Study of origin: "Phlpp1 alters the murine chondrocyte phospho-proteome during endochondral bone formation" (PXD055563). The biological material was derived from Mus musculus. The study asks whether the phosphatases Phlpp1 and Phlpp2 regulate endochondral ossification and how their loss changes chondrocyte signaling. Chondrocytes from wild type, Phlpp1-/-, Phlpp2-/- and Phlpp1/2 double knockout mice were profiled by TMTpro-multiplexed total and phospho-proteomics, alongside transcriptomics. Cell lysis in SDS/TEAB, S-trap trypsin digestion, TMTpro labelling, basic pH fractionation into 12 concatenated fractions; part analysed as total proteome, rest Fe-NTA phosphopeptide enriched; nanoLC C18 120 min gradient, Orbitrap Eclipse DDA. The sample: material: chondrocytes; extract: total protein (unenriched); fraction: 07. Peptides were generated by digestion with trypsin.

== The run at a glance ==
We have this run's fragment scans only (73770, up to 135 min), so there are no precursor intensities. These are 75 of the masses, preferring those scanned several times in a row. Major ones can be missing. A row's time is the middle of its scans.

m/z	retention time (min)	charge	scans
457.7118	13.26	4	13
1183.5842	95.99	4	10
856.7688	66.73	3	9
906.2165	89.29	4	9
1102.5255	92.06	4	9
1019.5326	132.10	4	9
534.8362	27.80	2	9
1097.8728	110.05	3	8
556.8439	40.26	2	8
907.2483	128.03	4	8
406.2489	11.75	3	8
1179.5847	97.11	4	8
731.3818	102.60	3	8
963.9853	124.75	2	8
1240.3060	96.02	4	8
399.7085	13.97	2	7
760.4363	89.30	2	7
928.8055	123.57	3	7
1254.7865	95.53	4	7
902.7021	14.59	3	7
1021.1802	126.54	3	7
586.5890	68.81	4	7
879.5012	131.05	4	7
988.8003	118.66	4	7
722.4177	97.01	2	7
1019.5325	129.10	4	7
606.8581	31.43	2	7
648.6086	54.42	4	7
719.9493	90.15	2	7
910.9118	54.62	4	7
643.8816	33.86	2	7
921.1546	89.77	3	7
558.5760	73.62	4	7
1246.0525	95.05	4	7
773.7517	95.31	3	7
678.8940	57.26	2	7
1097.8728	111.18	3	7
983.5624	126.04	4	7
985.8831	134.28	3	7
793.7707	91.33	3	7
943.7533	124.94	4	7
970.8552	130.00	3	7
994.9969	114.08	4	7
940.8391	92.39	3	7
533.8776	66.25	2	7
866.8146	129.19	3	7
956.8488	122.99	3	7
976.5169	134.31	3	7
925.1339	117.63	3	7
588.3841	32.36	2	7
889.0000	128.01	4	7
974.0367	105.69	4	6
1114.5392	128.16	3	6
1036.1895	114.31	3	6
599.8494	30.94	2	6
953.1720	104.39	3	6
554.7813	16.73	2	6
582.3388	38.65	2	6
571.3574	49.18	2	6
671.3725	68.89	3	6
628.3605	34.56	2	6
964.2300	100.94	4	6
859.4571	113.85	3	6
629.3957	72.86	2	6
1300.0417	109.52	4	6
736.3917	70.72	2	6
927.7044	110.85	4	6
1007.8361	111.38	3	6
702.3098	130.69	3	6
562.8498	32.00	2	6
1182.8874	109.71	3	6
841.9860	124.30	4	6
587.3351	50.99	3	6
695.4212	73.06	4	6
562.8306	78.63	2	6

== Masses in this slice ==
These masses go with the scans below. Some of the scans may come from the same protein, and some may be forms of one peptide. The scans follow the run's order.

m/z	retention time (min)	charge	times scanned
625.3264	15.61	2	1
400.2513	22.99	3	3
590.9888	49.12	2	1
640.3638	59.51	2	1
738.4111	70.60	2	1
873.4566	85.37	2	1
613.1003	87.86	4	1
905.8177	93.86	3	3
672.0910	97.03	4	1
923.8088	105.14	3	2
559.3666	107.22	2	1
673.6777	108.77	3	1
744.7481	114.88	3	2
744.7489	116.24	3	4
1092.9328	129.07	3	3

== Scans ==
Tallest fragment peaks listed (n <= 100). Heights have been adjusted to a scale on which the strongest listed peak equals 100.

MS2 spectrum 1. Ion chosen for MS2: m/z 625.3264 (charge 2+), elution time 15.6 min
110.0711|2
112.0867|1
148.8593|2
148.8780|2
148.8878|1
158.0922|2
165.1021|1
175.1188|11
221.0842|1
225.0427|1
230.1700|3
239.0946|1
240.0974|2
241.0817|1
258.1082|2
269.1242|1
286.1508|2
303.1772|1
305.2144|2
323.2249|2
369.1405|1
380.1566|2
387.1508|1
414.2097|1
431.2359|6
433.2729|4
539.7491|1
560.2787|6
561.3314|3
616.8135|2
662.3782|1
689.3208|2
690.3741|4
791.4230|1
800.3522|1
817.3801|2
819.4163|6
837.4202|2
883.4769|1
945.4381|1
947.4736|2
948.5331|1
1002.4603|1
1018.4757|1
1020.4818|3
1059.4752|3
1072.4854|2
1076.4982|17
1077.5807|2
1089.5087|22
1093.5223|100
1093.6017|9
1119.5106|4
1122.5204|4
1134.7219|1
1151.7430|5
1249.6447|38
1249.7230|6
Best match: [+304.2071]-QQEEQQR
Match confidence: firm, 99%
Source protein: Transcriptional-regulating factor 1 (Trerf1, Q8BXJ2)
Fragment ions:
112.0867 → Imm-R-NH3
158.0922 → y1-NH3
175.1188 → y1
286.1508 → y2-NH3
303.1772 → y2
305.2144 → whole tag
414.2097 → y3-NH3
431.2359 → y3
433.2729 → b1
560.2787 → y4
561.3314 → b2
616.8135 → p-NH3++
662.3782 → a3
689.3208 → y5
690.3741 → b3
791.4230 → a4
800.3522 → y6-NH3
817.3801 → y6
819.4163 → b4
947.4736 → b5
1249.6447 → p

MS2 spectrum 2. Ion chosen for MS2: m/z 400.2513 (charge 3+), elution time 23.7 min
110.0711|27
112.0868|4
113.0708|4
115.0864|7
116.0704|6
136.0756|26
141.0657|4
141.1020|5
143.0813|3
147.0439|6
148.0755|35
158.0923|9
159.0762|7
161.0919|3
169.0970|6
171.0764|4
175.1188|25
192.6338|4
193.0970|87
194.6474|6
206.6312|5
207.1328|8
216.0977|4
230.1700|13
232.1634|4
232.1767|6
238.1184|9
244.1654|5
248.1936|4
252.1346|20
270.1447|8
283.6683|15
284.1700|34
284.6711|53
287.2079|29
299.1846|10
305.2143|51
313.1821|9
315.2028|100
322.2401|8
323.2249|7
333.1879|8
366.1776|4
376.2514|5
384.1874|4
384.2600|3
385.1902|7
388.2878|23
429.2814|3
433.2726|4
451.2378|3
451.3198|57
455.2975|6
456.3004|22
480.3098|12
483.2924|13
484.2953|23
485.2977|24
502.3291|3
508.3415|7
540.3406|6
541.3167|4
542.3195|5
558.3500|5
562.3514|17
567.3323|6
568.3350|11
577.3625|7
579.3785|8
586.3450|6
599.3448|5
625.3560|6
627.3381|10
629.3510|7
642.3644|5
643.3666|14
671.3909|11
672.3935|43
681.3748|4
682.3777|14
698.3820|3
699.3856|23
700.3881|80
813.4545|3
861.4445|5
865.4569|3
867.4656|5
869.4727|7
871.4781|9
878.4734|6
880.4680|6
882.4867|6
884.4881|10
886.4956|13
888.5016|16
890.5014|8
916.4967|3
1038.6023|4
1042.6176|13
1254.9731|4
Best match: no confident match

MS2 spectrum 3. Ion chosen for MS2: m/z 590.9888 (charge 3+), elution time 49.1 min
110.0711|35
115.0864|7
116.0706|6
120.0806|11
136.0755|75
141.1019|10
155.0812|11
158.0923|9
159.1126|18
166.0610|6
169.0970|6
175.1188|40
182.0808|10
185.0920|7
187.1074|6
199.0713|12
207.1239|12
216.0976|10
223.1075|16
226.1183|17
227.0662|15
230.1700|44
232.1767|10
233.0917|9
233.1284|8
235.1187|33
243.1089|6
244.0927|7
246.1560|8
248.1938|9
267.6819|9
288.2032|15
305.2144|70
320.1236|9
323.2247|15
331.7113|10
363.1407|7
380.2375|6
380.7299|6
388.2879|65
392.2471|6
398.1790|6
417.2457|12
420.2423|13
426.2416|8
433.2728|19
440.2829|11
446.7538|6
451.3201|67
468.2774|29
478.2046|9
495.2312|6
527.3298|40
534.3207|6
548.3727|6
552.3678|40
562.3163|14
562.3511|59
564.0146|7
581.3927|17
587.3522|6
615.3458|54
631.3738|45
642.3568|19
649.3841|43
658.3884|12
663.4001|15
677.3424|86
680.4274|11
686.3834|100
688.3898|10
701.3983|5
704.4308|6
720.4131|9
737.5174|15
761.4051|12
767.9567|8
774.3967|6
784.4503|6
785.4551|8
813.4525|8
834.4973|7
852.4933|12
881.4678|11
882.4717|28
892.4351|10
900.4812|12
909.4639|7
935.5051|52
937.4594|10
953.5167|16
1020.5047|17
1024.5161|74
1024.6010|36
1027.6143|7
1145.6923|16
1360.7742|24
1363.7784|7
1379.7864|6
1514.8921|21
Best match: [+304.2071]-QEDPYGPQTK[+304.2071]
Match confidence: firm, 99%
Source protein: NF-kappa-B-repressing factor (Nkrf, Q8BY02)
Fragment ions:
136.0755 → Imm-Y
267.6819 → y2-H2O++
305.2144 → whole tag
331.7113 → y3-H2O++
380.2375 → y4-H2O++
380.7299 → y4-NH3++
433.2728 → b1
451.3201 → y1
534.3207 → a2
552.3678 → y2
562.3163 → b2
663.4001 → y3-NH3
677.3424 → b3
680.4274 → y3
774.3967 → b4
834.4973 → y5
909.4639 → a5
937.4594 → b5

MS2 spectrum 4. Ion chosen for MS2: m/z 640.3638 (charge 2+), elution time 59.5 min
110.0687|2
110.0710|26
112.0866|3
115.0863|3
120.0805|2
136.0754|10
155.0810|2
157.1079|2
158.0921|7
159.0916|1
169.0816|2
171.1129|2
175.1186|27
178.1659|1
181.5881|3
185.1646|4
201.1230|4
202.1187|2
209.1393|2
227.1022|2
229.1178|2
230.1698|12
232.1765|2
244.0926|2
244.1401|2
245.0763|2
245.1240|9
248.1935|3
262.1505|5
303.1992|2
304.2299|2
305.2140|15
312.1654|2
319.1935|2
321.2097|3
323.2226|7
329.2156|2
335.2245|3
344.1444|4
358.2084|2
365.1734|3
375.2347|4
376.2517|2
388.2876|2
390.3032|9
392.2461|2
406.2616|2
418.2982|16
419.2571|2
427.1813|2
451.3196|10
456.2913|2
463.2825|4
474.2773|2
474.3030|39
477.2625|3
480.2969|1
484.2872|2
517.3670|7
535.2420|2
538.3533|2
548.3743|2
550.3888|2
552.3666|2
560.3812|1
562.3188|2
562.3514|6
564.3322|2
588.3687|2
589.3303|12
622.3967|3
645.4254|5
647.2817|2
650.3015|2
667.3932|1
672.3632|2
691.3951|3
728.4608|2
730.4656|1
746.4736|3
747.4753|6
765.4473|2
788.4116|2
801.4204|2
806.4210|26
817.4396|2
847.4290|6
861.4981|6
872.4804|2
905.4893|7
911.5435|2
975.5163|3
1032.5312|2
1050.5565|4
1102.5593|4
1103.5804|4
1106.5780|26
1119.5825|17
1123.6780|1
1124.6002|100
Best match: [+304.2071]-GTVEDVISR
Match confidence: firm, 99%
Source protein: NF-kappa-B-repressing factor (Nkrf, Q8BY02)
Fragment ions:
112.0866 → Imm-R-NH3
157.1079 → y1-H2O
158.0921 → y1-NH3
175.1186 → y1
244.1401 → y2-H2O
245.1240 → y2-NH3
262.1505 → y2
305.2140 → whole tag
344.1444 → int(VED)
358.2084 → y3-NH3
375.2347 → y3
456.2913 → y4-H2O
463.2825 → b2
474.3030 → y4
562.3514 → b3
589.3303 → y5
691.3951 → b4
788.4116 → b5-H2O
806.4210 → b5
817.4396 → y7
905.4893 → b6

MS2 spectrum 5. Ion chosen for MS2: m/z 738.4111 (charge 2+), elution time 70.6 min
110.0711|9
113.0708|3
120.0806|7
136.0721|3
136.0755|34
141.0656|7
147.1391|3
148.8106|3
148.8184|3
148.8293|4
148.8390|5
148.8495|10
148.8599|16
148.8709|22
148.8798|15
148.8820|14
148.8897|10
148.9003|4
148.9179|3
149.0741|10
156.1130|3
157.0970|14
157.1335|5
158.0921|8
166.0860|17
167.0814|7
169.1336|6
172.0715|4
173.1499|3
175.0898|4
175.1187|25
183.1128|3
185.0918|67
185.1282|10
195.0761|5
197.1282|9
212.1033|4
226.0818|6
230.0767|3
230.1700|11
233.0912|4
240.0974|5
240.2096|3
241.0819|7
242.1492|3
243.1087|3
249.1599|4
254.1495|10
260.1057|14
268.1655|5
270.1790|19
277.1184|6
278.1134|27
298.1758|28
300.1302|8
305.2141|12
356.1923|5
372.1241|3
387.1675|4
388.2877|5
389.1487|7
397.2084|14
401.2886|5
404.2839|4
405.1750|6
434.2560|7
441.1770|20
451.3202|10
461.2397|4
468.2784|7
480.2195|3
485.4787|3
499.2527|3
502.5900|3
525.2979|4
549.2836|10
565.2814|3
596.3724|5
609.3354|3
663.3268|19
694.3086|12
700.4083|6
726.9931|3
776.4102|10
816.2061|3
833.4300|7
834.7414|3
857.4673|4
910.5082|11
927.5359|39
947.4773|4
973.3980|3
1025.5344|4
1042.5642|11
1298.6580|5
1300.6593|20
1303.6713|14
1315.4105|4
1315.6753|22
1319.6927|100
Best match: [+304.2071]-EDNIGNQLLR
Match confidence: firm, 99%
Source protein: NF-kappa-B-repressing factor (Nkrf, Q8BY02)
Fragment ions:
158.0921 → y1-NH3
175.1187 → y1
305.2141 → whole tag
401.2886 → y3
434.2560 → b1
549.2836 → b2
663.3268 → b3
700.4083 → y6
776.4102 → b4
833.4300 → b5
910.5082 → y8-NH3
927.5359 → y8
947.4773 → b6
1025.5344 → y9-NH3
1042.5642 → y9

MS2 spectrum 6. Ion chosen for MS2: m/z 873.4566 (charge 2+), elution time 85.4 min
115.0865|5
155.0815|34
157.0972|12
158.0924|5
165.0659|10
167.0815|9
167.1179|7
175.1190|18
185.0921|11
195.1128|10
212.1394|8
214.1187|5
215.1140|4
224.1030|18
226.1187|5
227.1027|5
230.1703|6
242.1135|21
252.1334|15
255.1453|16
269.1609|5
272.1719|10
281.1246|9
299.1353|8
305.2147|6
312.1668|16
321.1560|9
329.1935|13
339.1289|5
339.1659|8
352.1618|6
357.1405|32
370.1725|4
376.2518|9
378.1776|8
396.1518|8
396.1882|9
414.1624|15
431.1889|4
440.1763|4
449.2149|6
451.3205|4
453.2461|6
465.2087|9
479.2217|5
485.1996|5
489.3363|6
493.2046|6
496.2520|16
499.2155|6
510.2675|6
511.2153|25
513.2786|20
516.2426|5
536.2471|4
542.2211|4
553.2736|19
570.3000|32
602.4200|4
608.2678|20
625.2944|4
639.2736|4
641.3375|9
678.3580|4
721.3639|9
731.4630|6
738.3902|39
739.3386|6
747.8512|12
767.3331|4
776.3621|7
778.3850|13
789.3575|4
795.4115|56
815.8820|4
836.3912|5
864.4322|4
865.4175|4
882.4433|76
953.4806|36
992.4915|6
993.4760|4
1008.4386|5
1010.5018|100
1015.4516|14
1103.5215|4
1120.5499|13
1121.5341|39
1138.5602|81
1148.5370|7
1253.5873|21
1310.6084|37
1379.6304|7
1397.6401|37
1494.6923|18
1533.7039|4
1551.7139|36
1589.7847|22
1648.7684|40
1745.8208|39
Best match: [+304.2071]-ALLEPELC[+57.0215]PEDR
Match confidence: good, 90%
Source protein: EEF1A lysine methyltransferase 4 (Eef1akmt4, P0DPE0) (or a close relative)
Fragment ions:
158.0924 → y1-NH3
175.1190 → y1
305.2147 → whole tag
376.2518 → b1
489.3363 → b2
499.2155 → y4-NH3
516.2426 → y4
602.4200 → b3
731.4630 → b4
789.3575 → y6
1015.4516 → y8

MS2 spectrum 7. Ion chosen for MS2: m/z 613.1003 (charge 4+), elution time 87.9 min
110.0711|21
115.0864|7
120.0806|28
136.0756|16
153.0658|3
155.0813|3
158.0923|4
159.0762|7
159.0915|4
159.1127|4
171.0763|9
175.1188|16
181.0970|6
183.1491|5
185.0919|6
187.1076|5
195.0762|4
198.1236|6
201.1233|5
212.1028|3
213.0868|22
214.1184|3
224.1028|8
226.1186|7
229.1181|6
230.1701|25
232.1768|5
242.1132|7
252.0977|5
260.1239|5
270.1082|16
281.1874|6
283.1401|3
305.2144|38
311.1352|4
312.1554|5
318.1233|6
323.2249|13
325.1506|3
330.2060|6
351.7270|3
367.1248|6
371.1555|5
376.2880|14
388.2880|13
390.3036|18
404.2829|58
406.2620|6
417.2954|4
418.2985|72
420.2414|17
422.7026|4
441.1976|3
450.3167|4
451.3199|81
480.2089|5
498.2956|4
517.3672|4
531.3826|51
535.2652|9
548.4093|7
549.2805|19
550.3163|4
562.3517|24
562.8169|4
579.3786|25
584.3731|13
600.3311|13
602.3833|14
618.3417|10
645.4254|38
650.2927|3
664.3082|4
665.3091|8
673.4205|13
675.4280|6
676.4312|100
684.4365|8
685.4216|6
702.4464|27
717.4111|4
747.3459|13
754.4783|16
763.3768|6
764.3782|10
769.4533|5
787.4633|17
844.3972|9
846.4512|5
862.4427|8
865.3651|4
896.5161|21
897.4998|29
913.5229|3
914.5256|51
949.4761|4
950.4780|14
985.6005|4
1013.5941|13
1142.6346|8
Best match: [+304.2071]-LLNGPDVETGTSTAIPQK[+304.2071]
Match confidence: firm, 99%
Source protein: Putative divalent cation/proton antiporter TMEM165 (Tmem165, P52875)
Fragment ions:
155.0813 → int(GP)
159.0762 → int(TG)
185.0919 → int(PD-CO)
198.1236 → int(PQ-CO)
201.1233 → int(VE-CO)
213.0868 → int(PD)
226.1186 → int(PQ)
229.1181 → int(VE)
242.1132 → int(TGT-H2O)
260.1239 → int(TGT)
270.1082 → int(GPD)
305.2144 → whole tag
312.1554 → int(PDV)
330.2060 → y3-NH3++
390.3036 → a1
418.2985 → b1
441.1976 → int(PDVE)
451.3199 → y1
531.3826 → b2
562.3517 → y2-NH3
579.3786 → y2
645.4254 → b3
676.4312 → y3
684.4365 → b4-H2O
685.4216 → b4-NH3
702.4464 → b4
896.5161 → b6-H2O
897.4998 → b6-NH3
914.5256 → b6
985.6005 → a7
1013.5941 → b7
1142.6346 → b8

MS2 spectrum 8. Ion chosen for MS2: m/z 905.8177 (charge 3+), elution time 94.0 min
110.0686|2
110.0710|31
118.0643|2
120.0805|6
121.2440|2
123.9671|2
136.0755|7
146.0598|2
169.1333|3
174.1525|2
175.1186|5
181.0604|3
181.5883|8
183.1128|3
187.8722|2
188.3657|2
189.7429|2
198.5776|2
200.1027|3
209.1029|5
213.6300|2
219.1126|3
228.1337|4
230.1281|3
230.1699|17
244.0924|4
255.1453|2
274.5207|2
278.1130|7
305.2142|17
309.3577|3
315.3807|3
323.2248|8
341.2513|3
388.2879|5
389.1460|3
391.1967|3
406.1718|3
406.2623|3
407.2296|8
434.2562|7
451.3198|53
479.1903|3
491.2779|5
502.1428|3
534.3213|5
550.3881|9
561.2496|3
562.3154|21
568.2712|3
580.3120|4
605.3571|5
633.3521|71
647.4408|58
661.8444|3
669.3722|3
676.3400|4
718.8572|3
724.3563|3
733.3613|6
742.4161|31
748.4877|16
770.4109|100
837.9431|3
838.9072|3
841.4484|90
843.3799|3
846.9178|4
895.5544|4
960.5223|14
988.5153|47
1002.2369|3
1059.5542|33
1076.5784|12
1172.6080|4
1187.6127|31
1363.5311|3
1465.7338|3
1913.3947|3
Best match: [+304.2071]-EGAAHAFAQYNLDQFTPVK[+304.2071]
Match confidence: firm, 99%
Source protein: F-actin-capping protein subunit alpha-2 (Capza2, P47754)
Fragment ions:
110.0710 → Imm-H
120.0805 → Imm-F
136.0755 → Imm-Y
200.1027 → int(AQ)
209.1029 → int(AH)
219.1126 → int(AF)
228.1337 → int(NL)
244.0924 → int(DQ)
278.1130 → int(YN)
305.2142 → whole tag
391.1967 → int(YNL)
406.1718 → int(QYN)
406.2623 → a1
434.2562 → b1
451.3198 → y1
491.2779 → b2
534.3213 → a3
550.3881 → y2
562.3154 → b3
605.3571 → a4
633.3521 → b4
647.4408 → y3
724.3563 → b11-NH3++
742.4161 → a5
748.4877 → y4
770.4109 → b5
841.4484 → b6
846.9178 → b13++
895.5544 → y5
960.5223 → a7
988.5153 → b7
1059.5542 → b8
1187.6127 → b9

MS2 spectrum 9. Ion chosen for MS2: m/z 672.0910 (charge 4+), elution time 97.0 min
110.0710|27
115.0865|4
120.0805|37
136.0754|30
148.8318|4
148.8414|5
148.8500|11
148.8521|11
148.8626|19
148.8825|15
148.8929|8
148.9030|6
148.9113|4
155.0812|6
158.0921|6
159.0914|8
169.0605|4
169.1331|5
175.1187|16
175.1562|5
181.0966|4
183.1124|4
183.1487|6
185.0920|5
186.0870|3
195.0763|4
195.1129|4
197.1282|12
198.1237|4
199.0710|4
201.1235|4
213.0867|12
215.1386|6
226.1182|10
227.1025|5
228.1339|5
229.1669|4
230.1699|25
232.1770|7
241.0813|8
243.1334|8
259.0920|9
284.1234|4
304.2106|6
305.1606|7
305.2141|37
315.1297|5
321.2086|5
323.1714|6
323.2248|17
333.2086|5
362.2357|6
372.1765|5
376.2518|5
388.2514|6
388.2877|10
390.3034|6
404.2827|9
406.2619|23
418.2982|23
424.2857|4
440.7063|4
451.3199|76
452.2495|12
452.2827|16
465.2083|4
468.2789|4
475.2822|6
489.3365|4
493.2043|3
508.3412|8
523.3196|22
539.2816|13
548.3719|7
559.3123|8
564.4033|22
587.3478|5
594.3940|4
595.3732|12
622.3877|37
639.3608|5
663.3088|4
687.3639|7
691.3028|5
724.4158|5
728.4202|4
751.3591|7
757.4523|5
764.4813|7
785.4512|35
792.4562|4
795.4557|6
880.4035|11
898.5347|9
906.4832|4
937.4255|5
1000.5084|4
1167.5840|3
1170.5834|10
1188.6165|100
Best match: [+304.2071]-M[+15.9949]SPDEGQEELEEVQAELK[+304.2071]
Match confidence: good, 90%
Source protein: Putative divalent cation/proton antiporter TMEM165 (Tmem165, P52875)
Fragment ions:
305.2141 → whole tag
451.3199 → y1
452.2495 → b1
475.2822 → b2-CH4SO
539.2816 → b2
564.4033 → y2
687.3639 → b4-CH4SO
751.3591 → b4
764.4813 → y4
880.4035 → b5
937.4255 → b6

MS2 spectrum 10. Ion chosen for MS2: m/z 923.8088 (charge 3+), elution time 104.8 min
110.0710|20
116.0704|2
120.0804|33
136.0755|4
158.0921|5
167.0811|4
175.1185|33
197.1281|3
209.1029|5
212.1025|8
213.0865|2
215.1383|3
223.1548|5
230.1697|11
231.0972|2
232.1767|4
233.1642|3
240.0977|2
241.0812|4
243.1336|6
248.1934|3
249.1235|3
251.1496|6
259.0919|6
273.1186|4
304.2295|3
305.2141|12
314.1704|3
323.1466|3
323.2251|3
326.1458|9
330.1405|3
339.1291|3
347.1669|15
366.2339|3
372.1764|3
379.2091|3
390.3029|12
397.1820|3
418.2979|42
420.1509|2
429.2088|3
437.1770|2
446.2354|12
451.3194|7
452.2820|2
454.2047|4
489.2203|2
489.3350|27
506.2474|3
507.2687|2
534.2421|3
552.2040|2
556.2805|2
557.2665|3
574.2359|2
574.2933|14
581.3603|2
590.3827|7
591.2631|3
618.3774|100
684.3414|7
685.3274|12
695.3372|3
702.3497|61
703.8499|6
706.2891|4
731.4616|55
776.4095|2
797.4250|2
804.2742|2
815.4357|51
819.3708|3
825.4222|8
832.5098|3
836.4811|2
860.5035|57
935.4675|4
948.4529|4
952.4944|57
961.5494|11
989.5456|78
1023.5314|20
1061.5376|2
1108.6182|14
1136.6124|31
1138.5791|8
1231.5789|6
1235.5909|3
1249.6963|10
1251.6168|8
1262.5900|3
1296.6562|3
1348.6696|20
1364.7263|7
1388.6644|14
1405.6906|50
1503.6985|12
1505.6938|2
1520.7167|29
Best match: no peptide assigned

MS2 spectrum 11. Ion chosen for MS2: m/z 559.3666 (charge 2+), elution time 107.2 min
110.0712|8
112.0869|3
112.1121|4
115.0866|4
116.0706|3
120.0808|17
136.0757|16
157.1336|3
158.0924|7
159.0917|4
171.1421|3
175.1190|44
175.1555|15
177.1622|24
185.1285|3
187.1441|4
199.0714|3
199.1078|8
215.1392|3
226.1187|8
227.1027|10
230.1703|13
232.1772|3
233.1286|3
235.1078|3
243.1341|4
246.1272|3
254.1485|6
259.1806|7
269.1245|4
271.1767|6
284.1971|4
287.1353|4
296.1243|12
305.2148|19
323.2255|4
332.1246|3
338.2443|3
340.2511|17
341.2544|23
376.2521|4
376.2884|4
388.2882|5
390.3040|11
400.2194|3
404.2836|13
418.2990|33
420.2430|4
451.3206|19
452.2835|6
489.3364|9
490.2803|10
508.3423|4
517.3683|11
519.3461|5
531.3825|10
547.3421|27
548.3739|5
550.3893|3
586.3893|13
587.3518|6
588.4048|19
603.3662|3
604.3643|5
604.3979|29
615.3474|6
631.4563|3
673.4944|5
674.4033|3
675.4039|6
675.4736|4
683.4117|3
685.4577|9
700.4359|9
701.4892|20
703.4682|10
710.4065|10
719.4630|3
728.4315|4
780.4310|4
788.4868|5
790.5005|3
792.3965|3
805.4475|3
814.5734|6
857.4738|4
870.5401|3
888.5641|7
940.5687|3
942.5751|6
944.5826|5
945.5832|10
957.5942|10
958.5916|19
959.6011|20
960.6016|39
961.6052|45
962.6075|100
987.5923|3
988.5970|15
Best match: [+304.2071]-LLGLLER
Match confidence: tentative, 50%
Other possibilities: [+304.2071]-ILGLLER (tentative, 50%)
Source protein: Nondiscriminating glutamyl-tRNA synthetase EARS2, mitochondrial (Ears2, Q9CXJ1) (or a close relative)
Fragment ions under the best match:
112.0869 → Imm-R-NH3
158.0924 → y1-NH3
175.1190 → y1
287.1353 → y2-NH3
305.2148 → whole tag
390.3040 → a1
400.2194 → y3-NH3
418.2990 → b1
531.3825 → b2
587.3518 → y5
588.4048 → b3
673.4944 → a4
683.4117 → y6-NH3
700.4359 → y6
701.4892 → b4
814.5734 → b5

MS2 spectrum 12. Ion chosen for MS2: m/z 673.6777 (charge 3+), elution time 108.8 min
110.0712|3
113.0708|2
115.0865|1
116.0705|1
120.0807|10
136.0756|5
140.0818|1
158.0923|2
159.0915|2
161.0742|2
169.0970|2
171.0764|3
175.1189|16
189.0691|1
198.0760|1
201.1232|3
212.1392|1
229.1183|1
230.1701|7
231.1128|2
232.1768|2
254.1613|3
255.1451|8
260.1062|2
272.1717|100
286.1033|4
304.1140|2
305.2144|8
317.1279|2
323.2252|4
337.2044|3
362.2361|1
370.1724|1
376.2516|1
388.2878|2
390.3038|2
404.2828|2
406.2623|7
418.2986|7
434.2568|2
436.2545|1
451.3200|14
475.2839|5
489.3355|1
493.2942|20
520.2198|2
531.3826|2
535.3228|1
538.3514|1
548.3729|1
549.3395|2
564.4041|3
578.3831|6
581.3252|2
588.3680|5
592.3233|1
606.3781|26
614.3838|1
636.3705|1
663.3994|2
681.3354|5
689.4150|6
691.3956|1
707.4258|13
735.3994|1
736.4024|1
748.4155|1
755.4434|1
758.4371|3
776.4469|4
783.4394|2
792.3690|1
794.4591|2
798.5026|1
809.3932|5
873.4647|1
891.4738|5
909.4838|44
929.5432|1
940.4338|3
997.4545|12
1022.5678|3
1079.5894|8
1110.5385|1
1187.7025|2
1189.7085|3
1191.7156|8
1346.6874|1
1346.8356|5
Best match: [+304.2071]-TSITSDIGMQFFDPR
Match confidence: firm, 99%
Source protein: Beta-sarcoglycan (Sgcb, P82349)
Fragment ions:
120.0807 → Imm-F
158.0923 → y1-NH3
161.0742 → int(GM-CO)
175.1189 → y1
189.0691 → int(GM)
201.1232 → int(SI)
229.1183 → int(DI)
254.1613 → y2-H2O
255.1451 → y2-NH3
260.1062 → int(MQ)
272.1717 → y2
286.1033 → int(TSD-H2O)
304.1140 → int(TSD)
305.2144 → whole tag
317.1279 → int(GMQ)
370.1724 → y3-NH3
406.2623 → b1
475.2839 → b2-H2O
493.2942 → b2
578.3831 → a3
588.3680 → b3-H2O
606.3781 → b3
681.3354 → y5
689.4150 → b4-H2O
707.4258 → b4
776.4469 → b5-H2O
792.3690 → y6-NH3
794.4591 → b5
809.3932 → y6
891.4738 → b6-H2O
909.4838 → b6
940.4338 → y7
997.4545 → y8
1022.5678 → b7
1079.5894 → b8
1110.5385 → y9

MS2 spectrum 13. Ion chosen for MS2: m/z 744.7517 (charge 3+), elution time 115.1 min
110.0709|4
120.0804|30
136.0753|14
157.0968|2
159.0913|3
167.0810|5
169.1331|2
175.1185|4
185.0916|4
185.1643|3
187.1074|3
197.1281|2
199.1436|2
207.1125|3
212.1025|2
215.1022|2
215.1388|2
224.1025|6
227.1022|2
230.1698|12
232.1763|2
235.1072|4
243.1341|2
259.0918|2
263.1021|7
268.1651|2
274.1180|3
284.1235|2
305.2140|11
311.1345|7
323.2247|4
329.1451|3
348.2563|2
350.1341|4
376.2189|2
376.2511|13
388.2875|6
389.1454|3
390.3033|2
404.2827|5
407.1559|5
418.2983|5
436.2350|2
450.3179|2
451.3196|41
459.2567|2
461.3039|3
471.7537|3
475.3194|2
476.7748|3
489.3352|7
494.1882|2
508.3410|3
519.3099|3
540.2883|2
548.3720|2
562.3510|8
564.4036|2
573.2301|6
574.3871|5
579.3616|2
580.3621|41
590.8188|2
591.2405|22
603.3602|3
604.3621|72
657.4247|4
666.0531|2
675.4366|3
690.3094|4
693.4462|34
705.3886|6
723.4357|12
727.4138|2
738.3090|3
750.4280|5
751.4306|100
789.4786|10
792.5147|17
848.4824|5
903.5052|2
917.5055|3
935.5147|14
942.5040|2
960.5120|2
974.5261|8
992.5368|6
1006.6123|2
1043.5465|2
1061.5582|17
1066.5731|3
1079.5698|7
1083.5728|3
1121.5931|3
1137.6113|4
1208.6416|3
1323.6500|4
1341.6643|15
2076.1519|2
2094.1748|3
Best match: [+304.2071]-ALDFPSGSFDVVLEK[+304.2071]
Match confidence: firm, 99%
Source protein: EEF1A lysine methyltransferase 4 (Eef1akmt4, P0DPE0) (or a close relative)
Fragment ions:
120.0804 → Imm-F
157.0968 → int(PS-CO)
167.0810 → int(PS-H2O)
185.0916 → int(PS)
187.1074 → int(DV-CO)
199.1436 → int(VV)
207.1125 → int(SF-CO)
215.1022 → int(DV)
215.1388 → int(LE-CO)
235.1072 → int(SF)
243.1341 → int(LE)
263.1021 → int(DF)
305.2140 → whole tag
329.1451 → int(PSGS)
348.2563 → a1
350.1341 → int(SFD)
376.2511 → b1
407.1559 → int(GSFD)
451.3196 → y1
489.3352 → b2
562.3510 → y2-H2O
580.3621 → y2
591.2405 → int(PSGSFD)
604.3621 → b3
675.4366 → y3-H2O
693.4462 → y3
723.4357 → a4
751.4306 → b4
792.5147 → y4
848.4824 → b5
917.5055 → b6-H2O
935.5147 → b6
974.5261 → b7-H2O
992.5368 → b7
1006.6123 → y6
1061.5582 → b8-H2O
1079.5698 → b8
1323.6500 → b10-H2O
1341.6643 → b10

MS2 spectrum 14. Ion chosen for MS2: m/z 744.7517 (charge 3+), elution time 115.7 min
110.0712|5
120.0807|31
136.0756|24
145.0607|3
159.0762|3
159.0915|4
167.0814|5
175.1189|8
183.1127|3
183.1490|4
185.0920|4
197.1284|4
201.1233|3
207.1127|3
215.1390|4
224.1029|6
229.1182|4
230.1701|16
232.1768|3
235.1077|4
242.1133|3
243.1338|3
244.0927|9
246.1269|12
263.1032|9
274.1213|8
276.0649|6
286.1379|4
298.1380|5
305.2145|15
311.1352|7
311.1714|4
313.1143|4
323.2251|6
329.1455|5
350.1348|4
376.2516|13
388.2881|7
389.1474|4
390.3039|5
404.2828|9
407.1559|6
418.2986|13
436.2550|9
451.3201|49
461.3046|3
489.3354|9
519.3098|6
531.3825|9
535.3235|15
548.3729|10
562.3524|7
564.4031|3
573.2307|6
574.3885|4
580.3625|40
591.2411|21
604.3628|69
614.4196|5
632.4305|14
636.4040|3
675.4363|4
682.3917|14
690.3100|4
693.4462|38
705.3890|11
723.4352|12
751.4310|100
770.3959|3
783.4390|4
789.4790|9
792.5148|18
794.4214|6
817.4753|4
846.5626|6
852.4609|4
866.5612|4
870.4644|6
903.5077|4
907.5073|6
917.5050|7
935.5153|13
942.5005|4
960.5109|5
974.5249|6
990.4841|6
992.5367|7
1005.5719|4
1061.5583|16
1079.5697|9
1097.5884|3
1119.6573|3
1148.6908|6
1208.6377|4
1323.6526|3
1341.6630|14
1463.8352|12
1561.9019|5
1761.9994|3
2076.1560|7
Same precursor as scan 13. Shared peaks include scan 13's b6, b7, b8, b10, y1, y2, y3 and y4.
Best match: [+304.2071]-ALDFPSGSFDVVLEK[+304.2071]
Match confidence: firm, 99%
Source protein: EEF1A lysine methyltransferase 4 (Eef1akmt4, P0DPE0) (or a close relative)
Fragment ions:
120.0807 → Imm-F
145.0607 → int(SG)
167.0814 → int(PS-H2O)
185.0920 → int(PS)
201.1233 → int(LD-CO)
207.1127 → int(SF-CO)
215.1390 → int(LE-CO)
224.1029 → int(PSG-H2O)
229.1182 → int(LD)
235.1077 → int(SF)
242.1133 → int(PSG)
243.1338 → int(LE)
263.1032 → int(DF)
305.2145 → whole tag
329.1455 → int(PSGS)
350.1348 → int(SFD)
376.2516 → b1
407.1559 → int(GSFD)
451.3201 → y1
489.3354 → b2
562.3524 → y2-H2O
580.3625 → y2
591.2411 → int(PSGSFD)
604.3628 → b3
675.4363 → y3-H2O
693.4462 → y3
723.4352 → a4
751.4310 → b4
792.5148 → y4
917.5050 → b6-H2O
935.5153 → b6
974.5249 → b7-H2O
992.5367 → b7
1061.5583 → b8-H2O
1079.5697 → b8
1208.6377 → b9-H2O
1323.6526 → b10-H2O
1341.6630 → b10

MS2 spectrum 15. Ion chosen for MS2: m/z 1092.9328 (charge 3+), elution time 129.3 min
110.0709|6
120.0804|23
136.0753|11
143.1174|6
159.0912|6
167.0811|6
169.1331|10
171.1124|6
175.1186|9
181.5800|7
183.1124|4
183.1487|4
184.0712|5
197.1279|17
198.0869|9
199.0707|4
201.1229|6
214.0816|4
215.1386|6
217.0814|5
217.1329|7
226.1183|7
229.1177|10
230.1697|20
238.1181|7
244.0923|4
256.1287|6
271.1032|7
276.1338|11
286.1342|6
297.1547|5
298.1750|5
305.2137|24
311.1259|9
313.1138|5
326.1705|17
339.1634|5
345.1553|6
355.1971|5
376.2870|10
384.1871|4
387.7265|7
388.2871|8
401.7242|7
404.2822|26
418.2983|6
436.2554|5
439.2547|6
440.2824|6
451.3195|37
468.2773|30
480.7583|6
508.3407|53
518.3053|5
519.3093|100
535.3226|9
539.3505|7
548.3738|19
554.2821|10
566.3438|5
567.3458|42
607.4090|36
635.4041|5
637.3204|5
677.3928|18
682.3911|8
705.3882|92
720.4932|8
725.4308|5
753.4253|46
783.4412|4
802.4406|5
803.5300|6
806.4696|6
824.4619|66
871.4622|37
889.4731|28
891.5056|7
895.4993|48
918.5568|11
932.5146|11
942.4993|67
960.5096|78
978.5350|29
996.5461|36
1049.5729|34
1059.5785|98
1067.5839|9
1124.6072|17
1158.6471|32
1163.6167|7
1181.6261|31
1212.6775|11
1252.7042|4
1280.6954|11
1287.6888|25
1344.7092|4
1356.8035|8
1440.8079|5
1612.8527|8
Best match: [+304.2071]-YVWAATAGGVFQSITPVEIDM[+15.9949]IVGK[+304.2071]
Match confidence: firm, 99%
Source protein: Profilin-2 (Pfn2, Q9JJV2)
Fragment ions:
120.0804 → Imm-F
136.0753 → Imm-Y
159.0912 → Imm-W
298.1750 → int(TPV)
305.2137 → whole tag
326.1705 → int(PVE)
439.2547 → int(PVEI)
440.2824 → a1
451.3195 → y1
468.2773 → b1
508.3407 → y2
539.3505 → a2
554.2821 → int(PVEID)
567.3458 → b2
607.4090 → y3
720.4932 → y4
725.4308 → a3
753.4253 → b3
803.5300 → y5-CH4SO
824.4619 → b4
895.4993 → b5
918.5568 → y6-CH4SO
978.5350 → b6-H2O
996.5461 → b6
1049.5729 → b7-H2O
1067.5839 → b7
1124.6072 → b8
1163.6167 → b9-H2O
1181.6261 → b9
1252.7042 → a10
1280.6954 → b10
1356.8035 → y10-CH4SO

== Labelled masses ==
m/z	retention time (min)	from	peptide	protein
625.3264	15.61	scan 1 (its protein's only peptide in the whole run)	[+304.2071]-QQEEQQR	Trerf1 (rests on one peptide)
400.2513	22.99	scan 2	no label	-
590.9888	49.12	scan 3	[+304.2071]-QEDPYGPQTK[+304.2071]	Nkrf
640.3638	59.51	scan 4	[+304.2071]-GTVEDVISR	Nkrf
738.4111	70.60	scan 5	[+304.2071]-EDNIGNQLLR	Nkrf
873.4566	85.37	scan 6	[+304.2071]-ALLEPELC[+57.0215]PEDR	Eef1akmt4 (or a close relative)
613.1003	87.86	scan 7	[+304.2071]-LLNGPDVETGTSTAIPQK[+304.2071]	Tmem165
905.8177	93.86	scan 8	[+304.2071]-EGAAHAFAQYNLDQFTPVK[+304.2071]	Capza2
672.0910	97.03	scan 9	[+304.2071]-M[+15.9949]SPDEGQEELEEVQAELK[+304.2071]	Tmem165
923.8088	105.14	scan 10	no label	-
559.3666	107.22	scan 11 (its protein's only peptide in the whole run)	[+304.2071]-LLGLLER (I or L uncertain)	Ears2 (or a close relative) (rests on one peptide)
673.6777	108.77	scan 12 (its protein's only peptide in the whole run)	[+304.2071]-TSITSDIGMQFFDPR	Sgcb (rests on one peptide)
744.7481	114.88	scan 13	[+304.2071]-ALDFPSGSFDVVLEK[+304.2071]	Eef1akmt4 (or a close relative)
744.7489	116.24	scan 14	[+304.2071]-ALDFPSGSFDVVLEK[+304.2071]	Eef1akmt4 (or a close relative)
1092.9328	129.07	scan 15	[+304.2071]-YVWAATAGGVFQSITPVEIDM[+15.9949]IVGK[+304.2071]	Pfn2

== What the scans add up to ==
- Scans 3, 4 and 5: 3 peptides of NF-kappa-B-repressing factor (Nkrf, Q8BY02). These scans cover residues 72-81, 525-533 and 551-560 of its 690 residues.
- Scans 6, 13 and 14: 2 peptides of EEF1A lysine methyltransferase 4 (Eef1akmt4, P0DPE0). These scans cover residues 50-61 and 116-130 of its 255 residues. Each could also come from a close relative.
- Scans 7 and 9: 2 peptides of Putative divalent cation/proton antiporter TMEM165 (Tmem165, P52875). These scans cover residues 181-198 and 209-226 of its 323 residues.